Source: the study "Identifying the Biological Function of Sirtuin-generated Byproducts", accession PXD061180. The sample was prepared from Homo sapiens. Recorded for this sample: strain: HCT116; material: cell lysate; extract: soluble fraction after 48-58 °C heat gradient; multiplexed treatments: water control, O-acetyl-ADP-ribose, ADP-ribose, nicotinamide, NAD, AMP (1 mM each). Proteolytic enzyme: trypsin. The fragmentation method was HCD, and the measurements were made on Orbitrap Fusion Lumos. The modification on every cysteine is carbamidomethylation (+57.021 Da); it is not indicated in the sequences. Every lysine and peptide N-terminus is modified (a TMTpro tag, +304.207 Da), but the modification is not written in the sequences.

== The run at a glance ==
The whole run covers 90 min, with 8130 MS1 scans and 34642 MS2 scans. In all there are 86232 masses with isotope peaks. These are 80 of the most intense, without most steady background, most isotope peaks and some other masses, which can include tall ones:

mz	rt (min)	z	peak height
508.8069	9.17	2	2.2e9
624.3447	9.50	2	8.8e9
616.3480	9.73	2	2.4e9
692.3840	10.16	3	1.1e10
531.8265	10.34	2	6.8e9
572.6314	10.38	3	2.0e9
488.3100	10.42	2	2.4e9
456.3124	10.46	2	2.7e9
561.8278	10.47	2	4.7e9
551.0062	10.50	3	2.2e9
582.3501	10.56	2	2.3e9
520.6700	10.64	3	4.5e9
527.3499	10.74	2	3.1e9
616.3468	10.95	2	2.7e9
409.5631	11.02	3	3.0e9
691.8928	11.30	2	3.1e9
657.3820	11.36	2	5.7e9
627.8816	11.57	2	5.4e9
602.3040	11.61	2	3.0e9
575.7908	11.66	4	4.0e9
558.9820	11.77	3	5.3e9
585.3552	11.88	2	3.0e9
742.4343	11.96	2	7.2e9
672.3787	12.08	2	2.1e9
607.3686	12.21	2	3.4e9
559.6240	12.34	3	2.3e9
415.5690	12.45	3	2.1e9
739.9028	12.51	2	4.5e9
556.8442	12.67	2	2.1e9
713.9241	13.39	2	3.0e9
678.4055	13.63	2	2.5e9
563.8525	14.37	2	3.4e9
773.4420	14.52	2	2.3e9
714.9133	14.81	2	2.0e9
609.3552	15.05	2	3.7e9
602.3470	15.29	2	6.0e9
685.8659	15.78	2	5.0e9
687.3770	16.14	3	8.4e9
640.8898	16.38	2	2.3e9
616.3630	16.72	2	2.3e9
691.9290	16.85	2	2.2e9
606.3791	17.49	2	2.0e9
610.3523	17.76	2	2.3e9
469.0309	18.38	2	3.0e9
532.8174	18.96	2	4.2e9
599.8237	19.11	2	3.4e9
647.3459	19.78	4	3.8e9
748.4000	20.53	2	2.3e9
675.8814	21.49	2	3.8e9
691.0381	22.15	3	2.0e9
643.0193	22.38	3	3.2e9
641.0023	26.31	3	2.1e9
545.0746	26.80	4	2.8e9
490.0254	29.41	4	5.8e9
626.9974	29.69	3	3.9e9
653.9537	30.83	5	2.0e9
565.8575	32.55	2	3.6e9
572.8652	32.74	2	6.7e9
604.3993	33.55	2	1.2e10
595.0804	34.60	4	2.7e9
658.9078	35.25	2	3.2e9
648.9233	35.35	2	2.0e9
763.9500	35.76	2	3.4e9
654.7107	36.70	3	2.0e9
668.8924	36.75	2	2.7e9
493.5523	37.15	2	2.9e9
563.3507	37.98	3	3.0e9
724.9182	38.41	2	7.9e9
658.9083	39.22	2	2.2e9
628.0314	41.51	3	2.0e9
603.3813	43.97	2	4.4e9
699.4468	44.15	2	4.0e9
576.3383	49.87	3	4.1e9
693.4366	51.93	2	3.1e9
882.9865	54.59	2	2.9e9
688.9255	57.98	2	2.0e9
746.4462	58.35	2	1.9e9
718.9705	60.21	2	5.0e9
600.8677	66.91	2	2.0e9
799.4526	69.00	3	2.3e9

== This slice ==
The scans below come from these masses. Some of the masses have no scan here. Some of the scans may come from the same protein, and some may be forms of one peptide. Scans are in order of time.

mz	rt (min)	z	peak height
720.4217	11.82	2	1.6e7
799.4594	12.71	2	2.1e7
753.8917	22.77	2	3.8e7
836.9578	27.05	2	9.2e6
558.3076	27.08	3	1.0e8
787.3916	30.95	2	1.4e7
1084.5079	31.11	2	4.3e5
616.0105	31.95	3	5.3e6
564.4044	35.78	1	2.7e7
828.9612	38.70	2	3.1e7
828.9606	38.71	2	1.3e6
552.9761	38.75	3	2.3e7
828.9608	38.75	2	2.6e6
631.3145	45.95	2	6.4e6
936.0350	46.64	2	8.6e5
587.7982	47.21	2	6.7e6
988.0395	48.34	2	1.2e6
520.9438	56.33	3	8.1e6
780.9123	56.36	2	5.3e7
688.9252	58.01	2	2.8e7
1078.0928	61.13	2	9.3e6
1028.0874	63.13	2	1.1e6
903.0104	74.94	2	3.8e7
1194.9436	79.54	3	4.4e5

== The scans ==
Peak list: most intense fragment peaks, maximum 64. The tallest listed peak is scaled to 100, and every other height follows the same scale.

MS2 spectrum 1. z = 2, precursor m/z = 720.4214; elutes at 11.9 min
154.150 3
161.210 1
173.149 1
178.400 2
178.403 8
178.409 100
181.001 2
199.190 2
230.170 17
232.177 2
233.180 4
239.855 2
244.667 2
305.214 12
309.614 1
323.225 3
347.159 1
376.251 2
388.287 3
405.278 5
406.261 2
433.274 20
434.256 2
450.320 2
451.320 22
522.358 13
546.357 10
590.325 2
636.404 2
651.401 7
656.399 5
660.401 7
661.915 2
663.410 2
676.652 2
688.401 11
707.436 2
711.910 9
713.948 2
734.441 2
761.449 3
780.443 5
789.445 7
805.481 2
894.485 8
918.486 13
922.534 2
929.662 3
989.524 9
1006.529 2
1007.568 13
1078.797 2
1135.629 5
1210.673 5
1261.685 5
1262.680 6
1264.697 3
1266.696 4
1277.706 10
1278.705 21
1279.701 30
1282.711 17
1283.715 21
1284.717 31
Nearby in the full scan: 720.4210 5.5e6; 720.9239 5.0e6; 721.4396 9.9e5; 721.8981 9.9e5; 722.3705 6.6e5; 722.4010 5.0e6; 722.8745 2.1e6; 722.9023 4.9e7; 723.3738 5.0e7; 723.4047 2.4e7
Peak annotations: 451.32 y1, 522.36 y2, 651.40 y3, 780.44 y4, 894.49 y5, 1007.57 y6, 433.27 b1, 546.36 b2, 660.40 b3, 789.45 b4, 918.49 b5, 989.52 b6, 405.28 a1, 761.45 a4, 711.91 prec-NH3 2+, 305.21 intact tag
Sequences that fit:
1) QLNEEAK - firm
Protein: FACT complex subunit SPT16 (SUPT16H, Q9Y5B9)

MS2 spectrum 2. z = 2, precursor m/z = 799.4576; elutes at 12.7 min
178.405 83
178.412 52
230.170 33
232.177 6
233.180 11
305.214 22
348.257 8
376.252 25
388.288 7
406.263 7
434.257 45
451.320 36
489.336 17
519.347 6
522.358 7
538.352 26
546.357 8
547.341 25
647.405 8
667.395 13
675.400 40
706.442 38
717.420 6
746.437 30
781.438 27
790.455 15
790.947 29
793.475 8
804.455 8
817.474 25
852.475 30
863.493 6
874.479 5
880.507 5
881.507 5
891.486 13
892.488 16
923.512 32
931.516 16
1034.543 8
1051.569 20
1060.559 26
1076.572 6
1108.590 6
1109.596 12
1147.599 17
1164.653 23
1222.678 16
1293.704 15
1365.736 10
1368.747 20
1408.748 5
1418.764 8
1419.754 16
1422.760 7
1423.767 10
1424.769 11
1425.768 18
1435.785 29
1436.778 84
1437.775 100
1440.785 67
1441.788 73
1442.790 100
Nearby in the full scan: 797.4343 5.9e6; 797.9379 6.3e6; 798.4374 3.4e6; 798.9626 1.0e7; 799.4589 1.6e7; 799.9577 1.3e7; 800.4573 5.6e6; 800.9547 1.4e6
Peak annotations: 451.32 y1, 538.35 y2, 667.40 y3, 781.44 y4, 852.48 y5, 923.51 y6, 1051.57 y7, 1164.65 y8, 434.26 b1, 547.34 b2, 675.40 b3, 746.44 b4, 817.47 b5, 931.52 b6, 1060.56 b7, 1147.60 b8, 1034.54 y7-NH3, 406.26 a1, 519.35 a2, 647.41 a3, 790.46 prec-H2O 2+, 790.95 prec-NH3 2+, 305.21 intact tag
Sequences that fit:
1) ELQAANESK - firm
Protein: Switch-associated protein 70 (SWAP70, Q9UH65)

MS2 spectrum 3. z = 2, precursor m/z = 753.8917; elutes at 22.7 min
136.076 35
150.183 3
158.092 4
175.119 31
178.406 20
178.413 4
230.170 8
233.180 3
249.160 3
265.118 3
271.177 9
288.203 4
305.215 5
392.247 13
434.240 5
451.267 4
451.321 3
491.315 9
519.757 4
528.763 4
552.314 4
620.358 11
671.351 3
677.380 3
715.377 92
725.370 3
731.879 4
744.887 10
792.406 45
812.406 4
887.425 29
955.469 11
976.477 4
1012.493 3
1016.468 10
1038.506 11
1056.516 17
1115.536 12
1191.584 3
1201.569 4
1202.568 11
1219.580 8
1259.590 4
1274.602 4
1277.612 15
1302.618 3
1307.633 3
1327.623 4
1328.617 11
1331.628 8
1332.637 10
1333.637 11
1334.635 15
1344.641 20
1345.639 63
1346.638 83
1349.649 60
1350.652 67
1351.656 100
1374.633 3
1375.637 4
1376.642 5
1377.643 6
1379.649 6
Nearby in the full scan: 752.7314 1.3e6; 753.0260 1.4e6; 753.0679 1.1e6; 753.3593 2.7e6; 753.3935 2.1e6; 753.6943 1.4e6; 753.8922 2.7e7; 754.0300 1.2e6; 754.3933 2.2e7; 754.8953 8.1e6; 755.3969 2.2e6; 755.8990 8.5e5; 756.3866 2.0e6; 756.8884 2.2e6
Peak annotations: 175.12 y1, 288.20 y2, 451.27 y3, 552.31 y4, 715.38 y5, 887.43 y7, 1016.47 y8, 1115.54 y9, 392.25 b1, 491.32 b2, 620.36 b3, 677.38 b4, 792.41 b5, 955.47 b6, 1056.52 b7, 1219.58 b8, 158.09 y1-NH3, 271.18 y2-NH3, 434.24 y3-NH3, 1038.51 b7-H2O, 1201.57 b8-H2O, 1191.58 a8, 744.89 prec-H2O 2+, 136.08 immonium Y, 305.22 intact tag
Sequences that fit:
1) SVEGDYTYLR - firm
Protein: FACT complex subunit SPT16 (SUPT16H, Q9Y5B9)

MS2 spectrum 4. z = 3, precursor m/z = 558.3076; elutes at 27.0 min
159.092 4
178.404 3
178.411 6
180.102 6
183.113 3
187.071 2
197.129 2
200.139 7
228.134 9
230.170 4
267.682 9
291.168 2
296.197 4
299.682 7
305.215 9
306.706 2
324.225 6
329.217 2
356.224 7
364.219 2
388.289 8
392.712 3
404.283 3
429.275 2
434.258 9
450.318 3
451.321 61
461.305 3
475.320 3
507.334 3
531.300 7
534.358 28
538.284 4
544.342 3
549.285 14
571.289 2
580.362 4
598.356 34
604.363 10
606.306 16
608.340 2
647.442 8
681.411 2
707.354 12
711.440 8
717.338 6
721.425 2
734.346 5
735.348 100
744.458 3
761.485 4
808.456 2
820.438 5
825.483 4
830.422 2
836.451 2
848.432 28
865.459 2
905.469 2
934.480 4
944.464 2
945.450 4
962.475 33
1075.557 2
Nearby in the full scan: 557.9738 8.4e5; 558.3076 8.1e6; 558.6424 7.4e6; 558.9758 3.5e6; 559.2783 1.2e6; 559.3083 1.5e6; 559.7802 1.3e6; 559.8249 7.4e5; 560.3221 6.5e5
Peak annotations: 451.32 y1, 598.36 y2, 299.68 y2 2+, 711.44 y3, 356.22 y3 2+, 825.48 y4, 434.26 b1, 549.29 b2, 606.31 b3, 735.35 b4, 848.43 b5, 962.48 b6, 1075.56 b7, 534.36 y2-CH4SO, 267.68 y2-CH4SO 2+, 291.17 y2-NH3 2+, 647.44 y3-CH4SO, 324.23 y3-CH4SO 2+, 761.49 y4-CH4SO, 808.46 y4-NH3, 717.34 b4-H2O, 830.42 b5-H2O, 944.46 b6-H2O, 945.45 b6-NH3, 707.35 a4, 820.44 a5, 934.48 a6, 187.07 int GE, 200.14 int LN-CO, 228.13 int LN, 305.22 intact tag
Sequences that fit:
1) EDGELNLM(ox)K - firm
Protein: FACT complex subunit SPT16 (SUPT16H, Q9Y5B9)

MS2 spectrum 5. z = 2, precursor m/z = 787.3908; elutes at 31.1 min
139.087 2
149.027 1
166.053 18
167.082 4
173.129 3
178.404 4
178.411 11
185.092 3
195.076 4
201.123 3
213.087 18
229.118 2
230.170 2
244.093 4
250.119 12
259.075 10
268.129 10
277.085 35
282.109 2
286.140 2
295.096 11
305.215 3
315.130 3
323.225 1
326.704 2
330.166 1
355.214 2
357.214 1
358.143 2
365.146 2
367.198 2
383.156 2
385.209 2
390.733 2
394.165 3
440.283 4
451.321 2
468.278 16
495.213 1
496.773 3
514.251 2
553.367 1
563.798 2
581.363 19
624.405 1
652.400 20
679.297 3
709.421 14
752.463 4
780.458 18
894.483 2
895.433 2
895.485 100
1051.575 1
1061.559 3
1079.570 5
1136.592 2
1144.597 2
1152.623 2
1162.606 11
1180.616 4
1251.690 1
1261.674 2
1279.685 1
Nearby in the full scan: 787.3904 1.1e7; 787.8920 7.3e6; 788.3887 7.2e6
Peak annotations: 166.05 y1, 295.10 y2, 394.17 y3, 495.21 y4, 679.30 y6, 468.28 b1, 581.36 b2, 652.40 b3, 709.42 b4, 780.46 b5, 895.49 b6, 1079.57 b8, 1180.62 b9, 1279.69 b10, 277.09 y2-H2O, 330.17 y3-CH4SO, 1061.56 b8-H2O, 1162.61 b9-H2O, 1261.67 b10-H2O, 440.28 a1, 553.37 a2, 624.41 a3, 752.46 a5, 1051.58 a8, 1152.62 a9, 1251.69 a10, 167.08 int PS-H2O, 173.13 int TV-CO, 185.09 int PS, 201.12 int TV, 213.09 int DP, 229.12 int VE, 244.09 int GAD, 268.13 int PST-H2O, 286.14 int PST, 315.13 int AGAD, 385.21 int PSTV, 514.25 int PSTVE, 305.22 intact tag
Sequences that fit:
1) YLAGADPSTVEM(ox) - firm
Protein: FACT complex subunit SPT16 (SUPT16H, Q9Y5B9)

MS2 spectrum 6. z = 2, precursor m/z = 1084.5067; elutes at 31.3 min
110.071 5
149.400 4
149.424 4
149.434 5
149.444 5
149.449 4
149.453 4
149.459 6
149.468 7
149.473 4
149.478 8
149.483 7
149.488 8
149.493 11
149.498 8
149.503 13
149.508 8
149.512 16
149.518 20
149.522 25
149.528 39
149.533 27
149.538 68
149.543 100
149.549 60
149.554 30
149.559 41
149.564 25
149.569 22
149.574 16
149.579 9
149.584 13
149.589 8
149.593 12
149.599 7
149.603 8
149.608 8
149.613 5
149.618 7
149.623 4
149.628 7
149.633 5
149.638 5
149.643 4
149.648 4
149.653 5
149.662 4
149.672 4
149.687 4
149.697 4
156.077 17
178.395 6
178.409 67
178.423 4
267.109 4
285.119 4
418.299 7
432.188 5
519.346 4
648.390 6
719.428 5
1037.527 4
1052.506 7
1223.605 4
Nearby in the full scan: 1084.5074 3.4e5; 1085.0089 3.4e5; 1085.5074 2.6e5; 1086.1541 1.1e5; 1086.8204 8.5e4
Peak annotations: 156.08 y1, 285.12 y2, 432.19 y3, 418.30 b1, 519.35 b2, 648.39 b3, 719.43 b4, 1037.53 b8, 1223.61 b9, 267.11 y2-H2O, 1052.51 prec-CH4SO 2+, 110.07 immonium H
Sequences that fit:
1) LTEAM(ox)GGGWQQEQFEH - good
Protein: Switch-associated protein 70 (SWAP70, Q9UH65)

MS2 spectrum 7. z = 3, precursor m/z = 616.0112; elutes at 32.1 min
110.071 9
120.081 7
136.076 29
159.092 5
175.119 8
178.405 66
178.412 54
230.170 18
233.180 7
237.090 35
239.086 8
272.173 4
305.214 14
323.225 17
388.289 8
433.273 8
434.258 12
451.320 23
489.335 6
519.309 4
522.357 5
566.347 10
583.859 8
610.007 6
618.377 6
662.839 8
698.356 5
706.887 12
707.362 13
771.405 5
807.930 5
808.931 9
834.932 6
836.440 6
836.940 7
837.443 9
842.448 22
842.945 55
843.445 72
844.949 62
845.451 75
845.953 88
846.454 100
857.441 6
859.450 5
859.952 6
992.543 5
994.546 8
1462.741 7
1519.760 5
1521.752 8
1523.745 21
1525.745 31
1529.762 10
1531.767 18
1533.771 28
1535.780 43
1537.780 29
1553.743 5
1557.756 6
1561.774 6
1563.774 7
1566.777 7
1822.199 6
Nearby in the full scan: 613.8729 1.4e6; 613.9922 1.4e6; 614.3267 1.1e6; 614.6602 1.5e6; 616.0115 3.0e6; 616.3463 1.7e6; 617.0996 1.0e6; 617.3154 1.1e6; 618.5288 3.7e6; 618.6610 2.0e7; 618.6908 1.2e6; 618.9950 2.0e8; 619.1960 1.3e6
Peak annotations: none
Sequences that fit: unidentified

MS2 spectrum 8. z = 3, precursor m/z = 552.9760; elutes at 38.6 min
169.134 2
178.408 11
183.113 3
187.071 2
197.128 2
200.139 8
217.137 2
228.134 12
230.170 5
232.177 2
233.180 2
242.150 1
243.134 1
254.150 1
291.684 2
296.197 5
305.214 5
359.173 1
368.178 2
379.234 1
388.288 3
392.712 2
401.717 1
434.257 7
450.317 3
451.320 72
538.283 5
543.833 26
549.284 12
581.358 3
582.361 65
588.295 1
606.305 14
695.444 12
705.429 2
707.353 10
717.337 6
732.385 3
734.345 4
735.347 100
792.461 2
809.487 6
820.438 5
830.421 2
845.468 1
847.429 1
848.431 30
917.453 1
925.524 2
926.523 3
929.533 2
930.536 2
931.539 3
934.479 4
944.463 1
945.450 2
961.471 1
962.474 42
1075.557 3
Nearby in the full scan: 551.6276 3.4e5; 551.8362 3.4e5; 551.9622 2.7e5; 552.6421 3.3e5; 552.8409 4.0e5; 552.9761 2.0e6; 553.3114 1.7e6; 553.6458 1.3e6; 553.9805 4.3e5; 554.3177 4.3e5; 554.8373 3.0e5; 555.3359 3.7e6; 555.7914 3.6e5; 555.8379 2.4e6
Against scan 4, the neutral mass is about 15.99 Da lighter. The peaks in common include that scan's b1, b2, b3, b4, b5, b6, b7 and y1. Shifted by that mass, divided by the ion's charge: that scan's y2 to 582.36, y2 2+ to 291.68, y3 to 695.44, y4 to 809.49.
Peak annotations: 451.32 y1, 582.36 y2, 291.68 y2 2+, 695.44 y3, 809.49 y4, 434.26 b1, 549.28 b2, 606.31 b3, 735.35 b4, 848.43 b5, 962.47 b6, 1075.56 b7, 792.46 y4-NH3, 588.30 b3-H2O, 717.34 b4-H2O, 830.42 b5-H2O, 944.46 b6-H2O, 945.45 b6-NH3, 707.35 a4, 820.44 a5, 934.48 a6, 187.07 int GE, 200.14 int LN-CO, 228.13 int LN, 243.13 int EL, 359.17 int NLM, 305.21 intact tag
Sequences that fit:
1) EDGELNLMK - firm
Protein: FACT complex subunit SPT16 (SUPT16H, Q9Y5B9)

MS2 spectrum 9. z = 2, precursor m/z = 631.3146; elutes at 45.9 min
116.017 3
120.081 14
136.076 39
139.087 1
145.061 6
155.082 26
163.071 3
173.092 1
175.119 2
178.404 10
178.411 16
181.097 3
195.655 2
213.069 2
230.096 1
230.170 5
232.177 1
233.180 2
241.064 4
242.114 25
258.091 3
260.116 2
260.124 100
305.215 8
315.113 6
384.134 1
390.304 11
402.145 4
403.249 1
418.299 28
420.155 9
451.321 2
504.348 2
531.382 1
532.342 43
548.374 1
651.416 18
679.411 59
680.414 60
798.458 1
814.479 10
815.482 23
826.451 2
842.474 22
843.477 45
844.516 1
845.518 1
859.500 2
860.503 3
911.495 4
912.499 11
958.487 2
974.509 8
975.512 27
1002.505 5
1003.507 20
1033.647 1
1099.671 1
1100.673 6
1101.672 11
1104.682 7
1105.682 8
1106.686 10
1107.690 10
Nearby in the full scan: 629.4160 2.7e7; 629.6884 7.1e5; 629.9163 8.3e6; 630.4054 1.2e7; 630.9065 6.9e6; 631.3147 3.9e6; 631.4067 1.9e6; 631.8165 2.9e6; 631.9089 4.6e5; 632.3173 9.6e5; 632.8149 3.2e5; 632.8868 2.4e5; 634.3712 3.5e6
Peak annotations: 163.07 y2, 260.12 y3, 420.16 y4, 418.30 b1, 532.34 b2, 679.41 b3, 842.47 b4, 1002.51 b5, 145.06 y2-H2O, 242.11 y3-H2O, 402.15 y4-H2O, 390.30 a1, 504.35 a2, 651.42 a3, 814.48 a4, 974.51 a5, 155.08 int PG, 230.10 int CP-CO, 258.09 int CP, 315.11 int CPG, 120.08 immonium F, 136.08 immonium Y, 305.22 intact tag
Sequences that fit:
1) INFYCPGS - firm
Protein: FACT complex subunit SPT16 (SUPT16H, Q9Y5B9)

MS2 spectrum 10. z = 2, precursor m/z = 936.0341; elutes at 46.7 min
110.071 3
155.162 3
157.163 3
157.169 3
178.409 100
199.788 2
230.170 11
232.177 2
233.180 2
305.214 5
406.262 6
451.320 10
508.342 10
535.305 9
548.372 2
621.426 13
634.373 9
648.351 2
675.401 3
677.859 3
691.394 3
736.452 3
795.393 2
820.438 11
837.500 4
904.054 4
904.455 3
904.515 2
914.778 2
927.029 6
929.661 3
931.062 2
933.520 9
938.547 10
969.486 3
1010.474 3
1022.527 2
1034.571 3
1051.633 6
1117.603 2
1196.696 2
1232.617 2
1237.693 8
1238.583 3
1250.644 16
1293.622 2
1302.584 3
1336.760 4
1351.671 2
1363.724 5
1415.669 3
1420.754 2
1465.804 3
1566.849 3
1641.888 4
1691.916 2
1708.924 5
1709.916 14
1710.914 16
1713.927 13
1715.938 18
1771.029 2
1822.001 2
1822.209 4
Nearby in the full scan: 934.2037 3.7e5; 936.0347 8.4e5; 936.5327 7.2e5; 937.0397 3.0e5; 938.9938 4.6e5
Peak annotations: 451.32 y1, 508.34 y2, 621.43 y3, 736.45 y4, 837.50 y5, 938.55 y6, 1051.63 y7, 1237.69 y9, 1336.76 y10, 1465.80 y11, 406.26 b1, 535.31 b2, 634.37 b3, 691.39 b4, 820.44 b5, 933.52 b6, 1034.57 b7, 1250.64 b9, 1363.72 b10, 1420.75 b11, 1117.60 b8-H2O, 927.03 prec-H2O 2+, 305.21 intact tag
Sequences that fit:
1) TEVGEITTDLGK - firm
Protein: FACT complex subunit SPT16 (SUPT16H, Q9Y5B9)

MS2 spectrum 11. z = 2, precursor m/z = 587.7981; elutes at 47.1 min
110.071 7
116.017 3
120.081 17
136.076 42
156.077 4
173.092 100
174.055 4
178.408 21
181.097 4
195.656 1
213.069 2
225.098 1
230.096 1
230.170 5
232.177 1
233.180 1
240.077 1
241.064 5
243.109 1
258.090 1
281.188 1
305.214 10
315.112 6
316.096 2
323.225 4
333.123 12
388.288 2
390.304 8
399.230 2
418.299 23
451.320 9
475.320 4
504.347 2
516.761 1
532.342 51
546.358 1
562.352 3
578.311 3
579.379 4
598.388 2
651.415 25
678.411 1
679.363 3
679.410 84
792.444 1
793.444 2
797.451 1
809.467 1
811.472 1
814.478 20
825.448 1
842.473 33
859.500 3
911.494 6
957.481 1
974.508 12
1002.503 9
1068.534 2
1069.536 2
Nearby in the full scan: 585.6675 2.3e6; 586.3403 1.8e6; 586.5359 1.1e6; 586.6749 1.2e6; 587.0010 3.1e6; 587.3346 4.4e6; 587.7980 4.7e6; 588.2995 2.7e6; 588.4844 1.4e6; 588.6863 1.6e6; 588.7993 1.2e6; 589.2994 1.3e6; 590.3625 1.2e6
Relative to scan 9, this peptide measures about 87.03 Da lighter. The peaks in common include scan 9's b1, b2, b3, b4 and b5. Shifted by that mass: that scan's y3 to 173.09 (y2 here), y4 to 333.12 (y3 here).
Peak annotations: 173.09 y2, 333.12 y3, 418.30 b1, 532.34 b2, 679.41 b3, 842.47 b4, 1002.50 b5, 315.11 y3-H2O, 825.45 b4-NH3, 390.30 a1, 504.35 a2, 651.42 a3, 814.48 a4, 974.51 a5, 230.10 int CP-CO, 258.09 int CP, 120.08 immonium F, 136.08 immonium Y, 305.21 intact tag
Sequences that fit:
1) INFYCPG - good
Protein: FACT complex subunit SPT16 (SUPT16H, Q9Y5B9)

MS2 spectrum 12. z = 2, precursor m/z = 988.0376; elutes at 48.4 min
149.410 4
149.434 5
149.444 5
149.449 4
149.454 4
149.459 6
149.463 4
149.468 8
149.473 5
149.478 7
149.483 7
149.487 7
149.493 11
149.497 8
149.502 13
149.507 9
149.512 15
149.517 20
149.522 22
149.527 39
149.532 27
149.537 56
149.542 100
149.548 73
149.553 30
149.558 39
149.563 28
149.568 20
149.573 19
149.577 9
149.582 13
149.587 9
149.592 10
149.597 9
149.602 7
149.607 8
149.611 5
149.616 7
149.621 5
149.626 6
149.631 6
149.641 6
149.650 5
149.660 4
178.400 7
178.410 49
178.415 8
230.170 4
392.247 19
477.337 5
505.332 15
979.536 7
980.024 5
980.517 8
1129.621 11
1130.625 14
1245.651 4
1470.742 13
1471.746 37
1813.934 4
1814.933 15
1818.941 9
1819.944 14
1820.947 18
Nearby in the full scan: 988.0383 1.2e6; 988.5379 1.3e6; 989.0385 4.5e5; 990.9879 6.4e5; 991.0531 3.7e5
Peak annotations: 1129.62 y10, 1470.74 y13, 392.25 b1, 505.33 b2, 1471.75 b11-H2O, 477.34 a2, 979.54 prec-NH3 2+, 1130.63 y10 isotope
Sequences that fit:
1) SIPEDSELNTVTLPR - tentative
Protein: Sentrin-specific protease 6 (SENP6, Q9GZR1), if the peptide is right

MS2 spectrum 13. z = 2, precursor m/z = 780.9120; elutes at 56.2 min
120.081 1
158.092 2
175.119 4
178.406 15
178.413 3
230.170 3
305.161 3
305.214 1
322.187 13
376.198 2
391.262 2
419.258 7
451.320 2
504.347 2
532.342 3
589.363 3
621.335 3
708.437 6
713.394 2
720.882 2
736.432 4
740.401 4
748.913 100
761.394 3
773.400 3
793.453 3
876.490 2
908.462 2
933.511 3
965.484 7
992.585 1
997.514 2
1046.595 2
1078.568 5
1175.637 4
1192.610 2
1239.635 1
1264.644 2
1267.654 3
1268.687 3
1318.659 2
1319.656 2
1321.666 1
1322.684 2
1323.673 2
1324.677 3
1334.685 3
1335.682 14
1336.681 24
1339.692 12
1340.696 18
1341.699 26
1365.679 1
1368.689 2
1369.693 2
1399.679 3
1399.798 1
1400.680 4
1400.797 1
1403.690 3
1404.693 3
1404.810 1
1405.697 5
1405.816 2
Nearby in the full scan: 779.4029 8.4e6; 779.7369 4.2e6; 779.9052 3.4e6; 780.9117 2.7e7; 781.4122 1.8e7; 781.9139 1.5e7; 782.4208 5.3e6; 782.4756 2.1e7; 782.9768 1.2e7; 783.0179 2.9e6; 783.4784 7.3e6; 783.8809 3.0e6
Peak annotations: 175.12 y1, 322.19 y2, 621.34 y5, 419.26 b1, 532.34 b2, 589.36 b3, 736.43 b4, 793.45 b5, 997.51 b7, 1239.64 b9, 158.09 y1-NH3, 305.16 y2-NH3, 761.39 y7-CH4SO, 908.46 y8-CH4SO, 965.48 y9-CH4SO, 1078.57 y10-CH4SO, 876.49 b6-CH4SO, 933.51 b7-CH4SO, 1046.60 b8-CH4SO, 1175.64 b9-CH4SO, 1368.69 b10-H2O, 391.26 a1, 504.35 a2, 708.44 a4, 748.91 prec-CH4SO 2+, 120.08 immonium F, 305.21 intact tag, 1369.69 b10-H2O isotope
Sequences that fit:
1) NLGFGM(ox)GIEFR - good
Protein: FACT complex subunit SPT16 (SUPT16H, Q9Y5B9)

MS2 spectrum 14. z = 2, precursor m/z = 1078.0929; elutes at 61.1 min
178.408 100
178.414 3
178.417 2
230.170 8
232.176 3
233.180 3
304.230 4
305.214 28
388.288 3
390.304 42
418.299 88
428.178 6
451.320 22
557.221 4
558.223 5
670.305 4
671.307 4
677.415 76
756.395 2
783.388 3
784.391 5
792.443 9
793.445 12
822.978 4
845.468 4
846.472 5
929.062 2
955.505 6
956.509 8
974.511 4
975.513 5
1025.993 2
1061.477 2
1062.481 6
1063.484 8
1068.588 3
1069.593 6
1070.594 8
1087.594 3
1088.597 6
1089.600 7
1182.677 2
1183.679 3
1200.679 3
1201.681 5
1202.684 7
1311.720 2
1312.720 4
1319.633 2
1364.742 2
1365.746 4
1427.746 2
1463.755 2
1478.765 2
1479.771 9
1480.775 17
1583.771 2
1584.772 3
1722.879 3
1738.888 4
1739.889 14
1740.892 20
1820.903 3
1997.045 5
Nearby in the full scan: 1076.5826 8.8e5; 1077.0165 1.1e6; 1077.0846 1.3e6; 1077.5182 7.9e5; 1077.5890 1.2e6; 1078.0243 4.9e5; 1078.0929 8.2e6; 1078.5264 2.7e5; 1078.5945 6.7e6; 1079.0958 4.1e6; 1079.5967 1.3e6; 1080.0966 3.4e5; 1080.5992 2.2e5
Peak annotations: 451.32 y1, 677.42 y3, 792.44 y4, 955.51 y5, 1068.59 y6, 418.30 b1, 845.47 b5, 974.51 b6, 1087.59 b7, 1200.68 b8, 1478.77 b10, 956.51 b6-H2O, 1182.68 b8-H2O, 390.30 a1, 428.18 int PTND, 557.22 int PTNDE, 670.31 int PTNDEL, 305.21 intact tag, 1183.68 b8-H2O isotope
Sequences that fit:
1) IPTNDELLYDPEK - firm
Protein: E2F-associated phosphoprotein (EAPP, Q56P03)

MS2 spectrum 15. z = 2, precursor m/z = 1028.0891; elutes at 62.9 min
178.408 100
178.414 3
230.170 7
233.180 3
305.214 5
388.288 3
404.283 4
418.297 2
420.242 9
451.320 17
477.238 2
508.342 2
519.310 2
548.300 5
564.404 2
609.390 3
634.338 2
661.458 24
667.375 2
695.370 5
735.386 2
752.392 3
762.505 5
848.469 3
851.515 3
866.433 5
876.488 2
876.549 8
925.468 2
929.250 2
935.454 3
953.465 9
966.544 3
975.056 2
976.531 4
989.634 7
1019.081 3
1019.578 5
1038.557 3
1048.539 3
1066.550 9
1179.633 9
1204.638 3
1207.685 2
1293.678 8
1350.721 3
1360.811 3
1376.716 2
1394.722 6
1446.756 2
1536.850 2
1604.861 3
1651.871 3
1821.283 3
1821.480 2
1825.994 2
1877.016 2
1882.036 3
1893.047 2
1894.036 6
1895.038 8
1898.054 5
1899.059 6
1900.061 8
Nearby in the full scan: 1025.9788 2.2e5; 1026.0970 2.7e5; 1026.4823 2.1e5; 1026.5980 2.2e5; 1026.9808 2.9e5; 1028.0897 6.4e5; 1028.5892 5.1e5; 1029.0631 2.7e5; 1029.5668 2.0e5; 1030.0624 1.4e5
Peak annotations: 451.32 y1, 564.40 y2, 661.46 y3, 762.51 y4, 876.55 y5, 989.63 y6, 1360.81 y10, 420.24 b1, 548.30 b2, 695.37 b3, 752.39 b4, 866.43 b5, 953.47 b6, 1066.55 b7, 1179.63 b8, 1293.68 b9, 1394.72 b10, 1604.86 b12, 935.45 b6-H2O, 1048.54 b7-H2O, 1376.72 b10-H2O, 667.38 a3, 925.47 a6, 1038.56 a7, 1019.08 prec-H2O 2+, 1019.58 prec-NH3 2+, 305.21 intact tag
Sequences that fit:
1) DQFGNSIINTPLK - firm
Protein: Sentrin-specific protease 6 (SENP6, Q9GZR1)

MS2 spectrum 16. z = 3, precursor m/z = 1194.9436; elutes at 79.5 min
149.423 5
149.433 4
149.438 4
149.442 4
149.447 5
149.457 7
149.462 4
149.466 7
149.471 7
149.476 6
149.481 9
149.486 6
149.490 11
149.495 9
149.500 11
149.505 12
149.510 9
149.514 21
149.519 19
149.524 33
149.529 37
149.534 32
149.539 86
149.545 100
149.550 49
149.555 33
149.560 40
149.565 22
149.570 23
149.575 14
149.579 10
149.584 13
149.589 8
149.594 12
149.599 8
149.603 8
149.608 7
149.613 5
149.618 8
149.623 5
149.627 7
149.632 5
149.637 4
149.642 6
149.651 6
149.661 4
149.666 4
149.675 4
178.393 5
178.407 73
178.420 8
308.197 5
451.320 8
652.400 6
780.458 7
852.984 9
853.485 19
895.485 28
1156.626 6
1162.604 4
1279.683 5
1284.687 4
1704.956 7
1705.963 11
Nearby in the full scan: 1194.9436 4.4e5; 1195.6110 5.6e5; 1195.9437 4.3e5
Relative to scan 5, this peptide measures about 2009.04 Da heavier. The peaks in common include scan 5's b3, b5, b6 and b10.
Peak annotations: 451.32 y1, 1156.63 y8, 1284.69 y9, 1704.96 y13, 852.98 y13 2+, 652.40 b3, 780.46 b5, 895.49 b6, 1279.68 b10, 1162.60 b9-H2O, 853.49 y13 2+ isotope, 1705.96 y13 isotope
Sequences that fit:
1) YLAGADPSTVEM(ox)CYPPIIQSGGNYNLK - good
Protein: FACT complex subunit SPT16 (SUPT16H, Q9Y5B9)

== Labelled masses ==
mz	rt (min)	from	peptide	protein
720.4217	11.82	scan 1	QLNEEAK	SUPT16H
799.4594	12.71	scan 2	ELQAANESK	SWAP70
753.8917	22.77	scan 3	SVEGDYTYLR	SUPT16H
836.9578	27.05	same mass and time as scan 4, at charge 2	EDGELNLM(ox)K	SUPT16H
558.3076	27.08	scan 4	EDGELNLM(ox)K	SUPT16H
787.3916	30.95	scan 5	YLAGADPSTVEM(ox)	SUPT16H
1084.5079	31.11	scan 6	LTEAM(ox)GGGWQQEQFEH	SWAP70
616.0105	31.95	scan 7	unknown	-
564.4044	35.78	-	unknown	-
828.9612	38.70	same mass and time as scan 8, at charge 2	EDGELNLMK	SUPT16H
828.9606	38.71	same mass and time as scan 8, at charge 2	EDGELNLMK	SUPT16H
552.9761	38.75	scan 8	EDGELNLMK	SUPT16H
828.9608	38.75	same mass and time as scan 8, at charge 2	EDGELNLMK	SUPT16H
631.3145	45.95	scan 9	INFYCPGS	SUPT16H
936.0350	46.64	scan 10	TEVGEITTDLGK	SUPT16H
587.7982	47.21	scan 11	INFYCPG	SUPT16H
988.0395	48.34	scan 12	SIPEDSELNTVTLPR (uncertain)	SENP6, if the peptide is right
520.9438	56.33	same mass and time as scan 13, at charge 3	NLGFGM(ox)GIEFR	SUPT16H
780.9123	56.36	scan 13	NLGFGM(ox)GIEFR	SUPT16H
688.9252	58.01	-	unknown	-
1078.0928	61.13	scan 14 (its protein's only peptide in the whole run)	IPTNDELLYDPEK	EAPP (rests on one peptide)
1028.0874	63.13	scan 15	DQFGNSIINTPLK	SENP6
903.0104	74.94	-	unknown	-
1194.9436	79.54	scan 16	YLAGADPSTVEM(ox)CYPPIIQSGGNYNLK	SUPT16H

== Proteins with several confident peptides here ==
- Scans 1, 3, 4, 5, 8, 9, 10, 11, 13 and 16: 9 peptides of FACT complex subunit SPT16 (SUPT16H, Q9Y5B9). These scans cover residues 176-184, 230-256, 347-357, 484-490, 560-577 and 742-753 of its 1047 residues.
- Scans 2 and 6: 2 peptides of Switch-associated protein 70 (SWAP70, Q9UH65). These scans cover residues 146-161 and 343-351 of its 585 residues.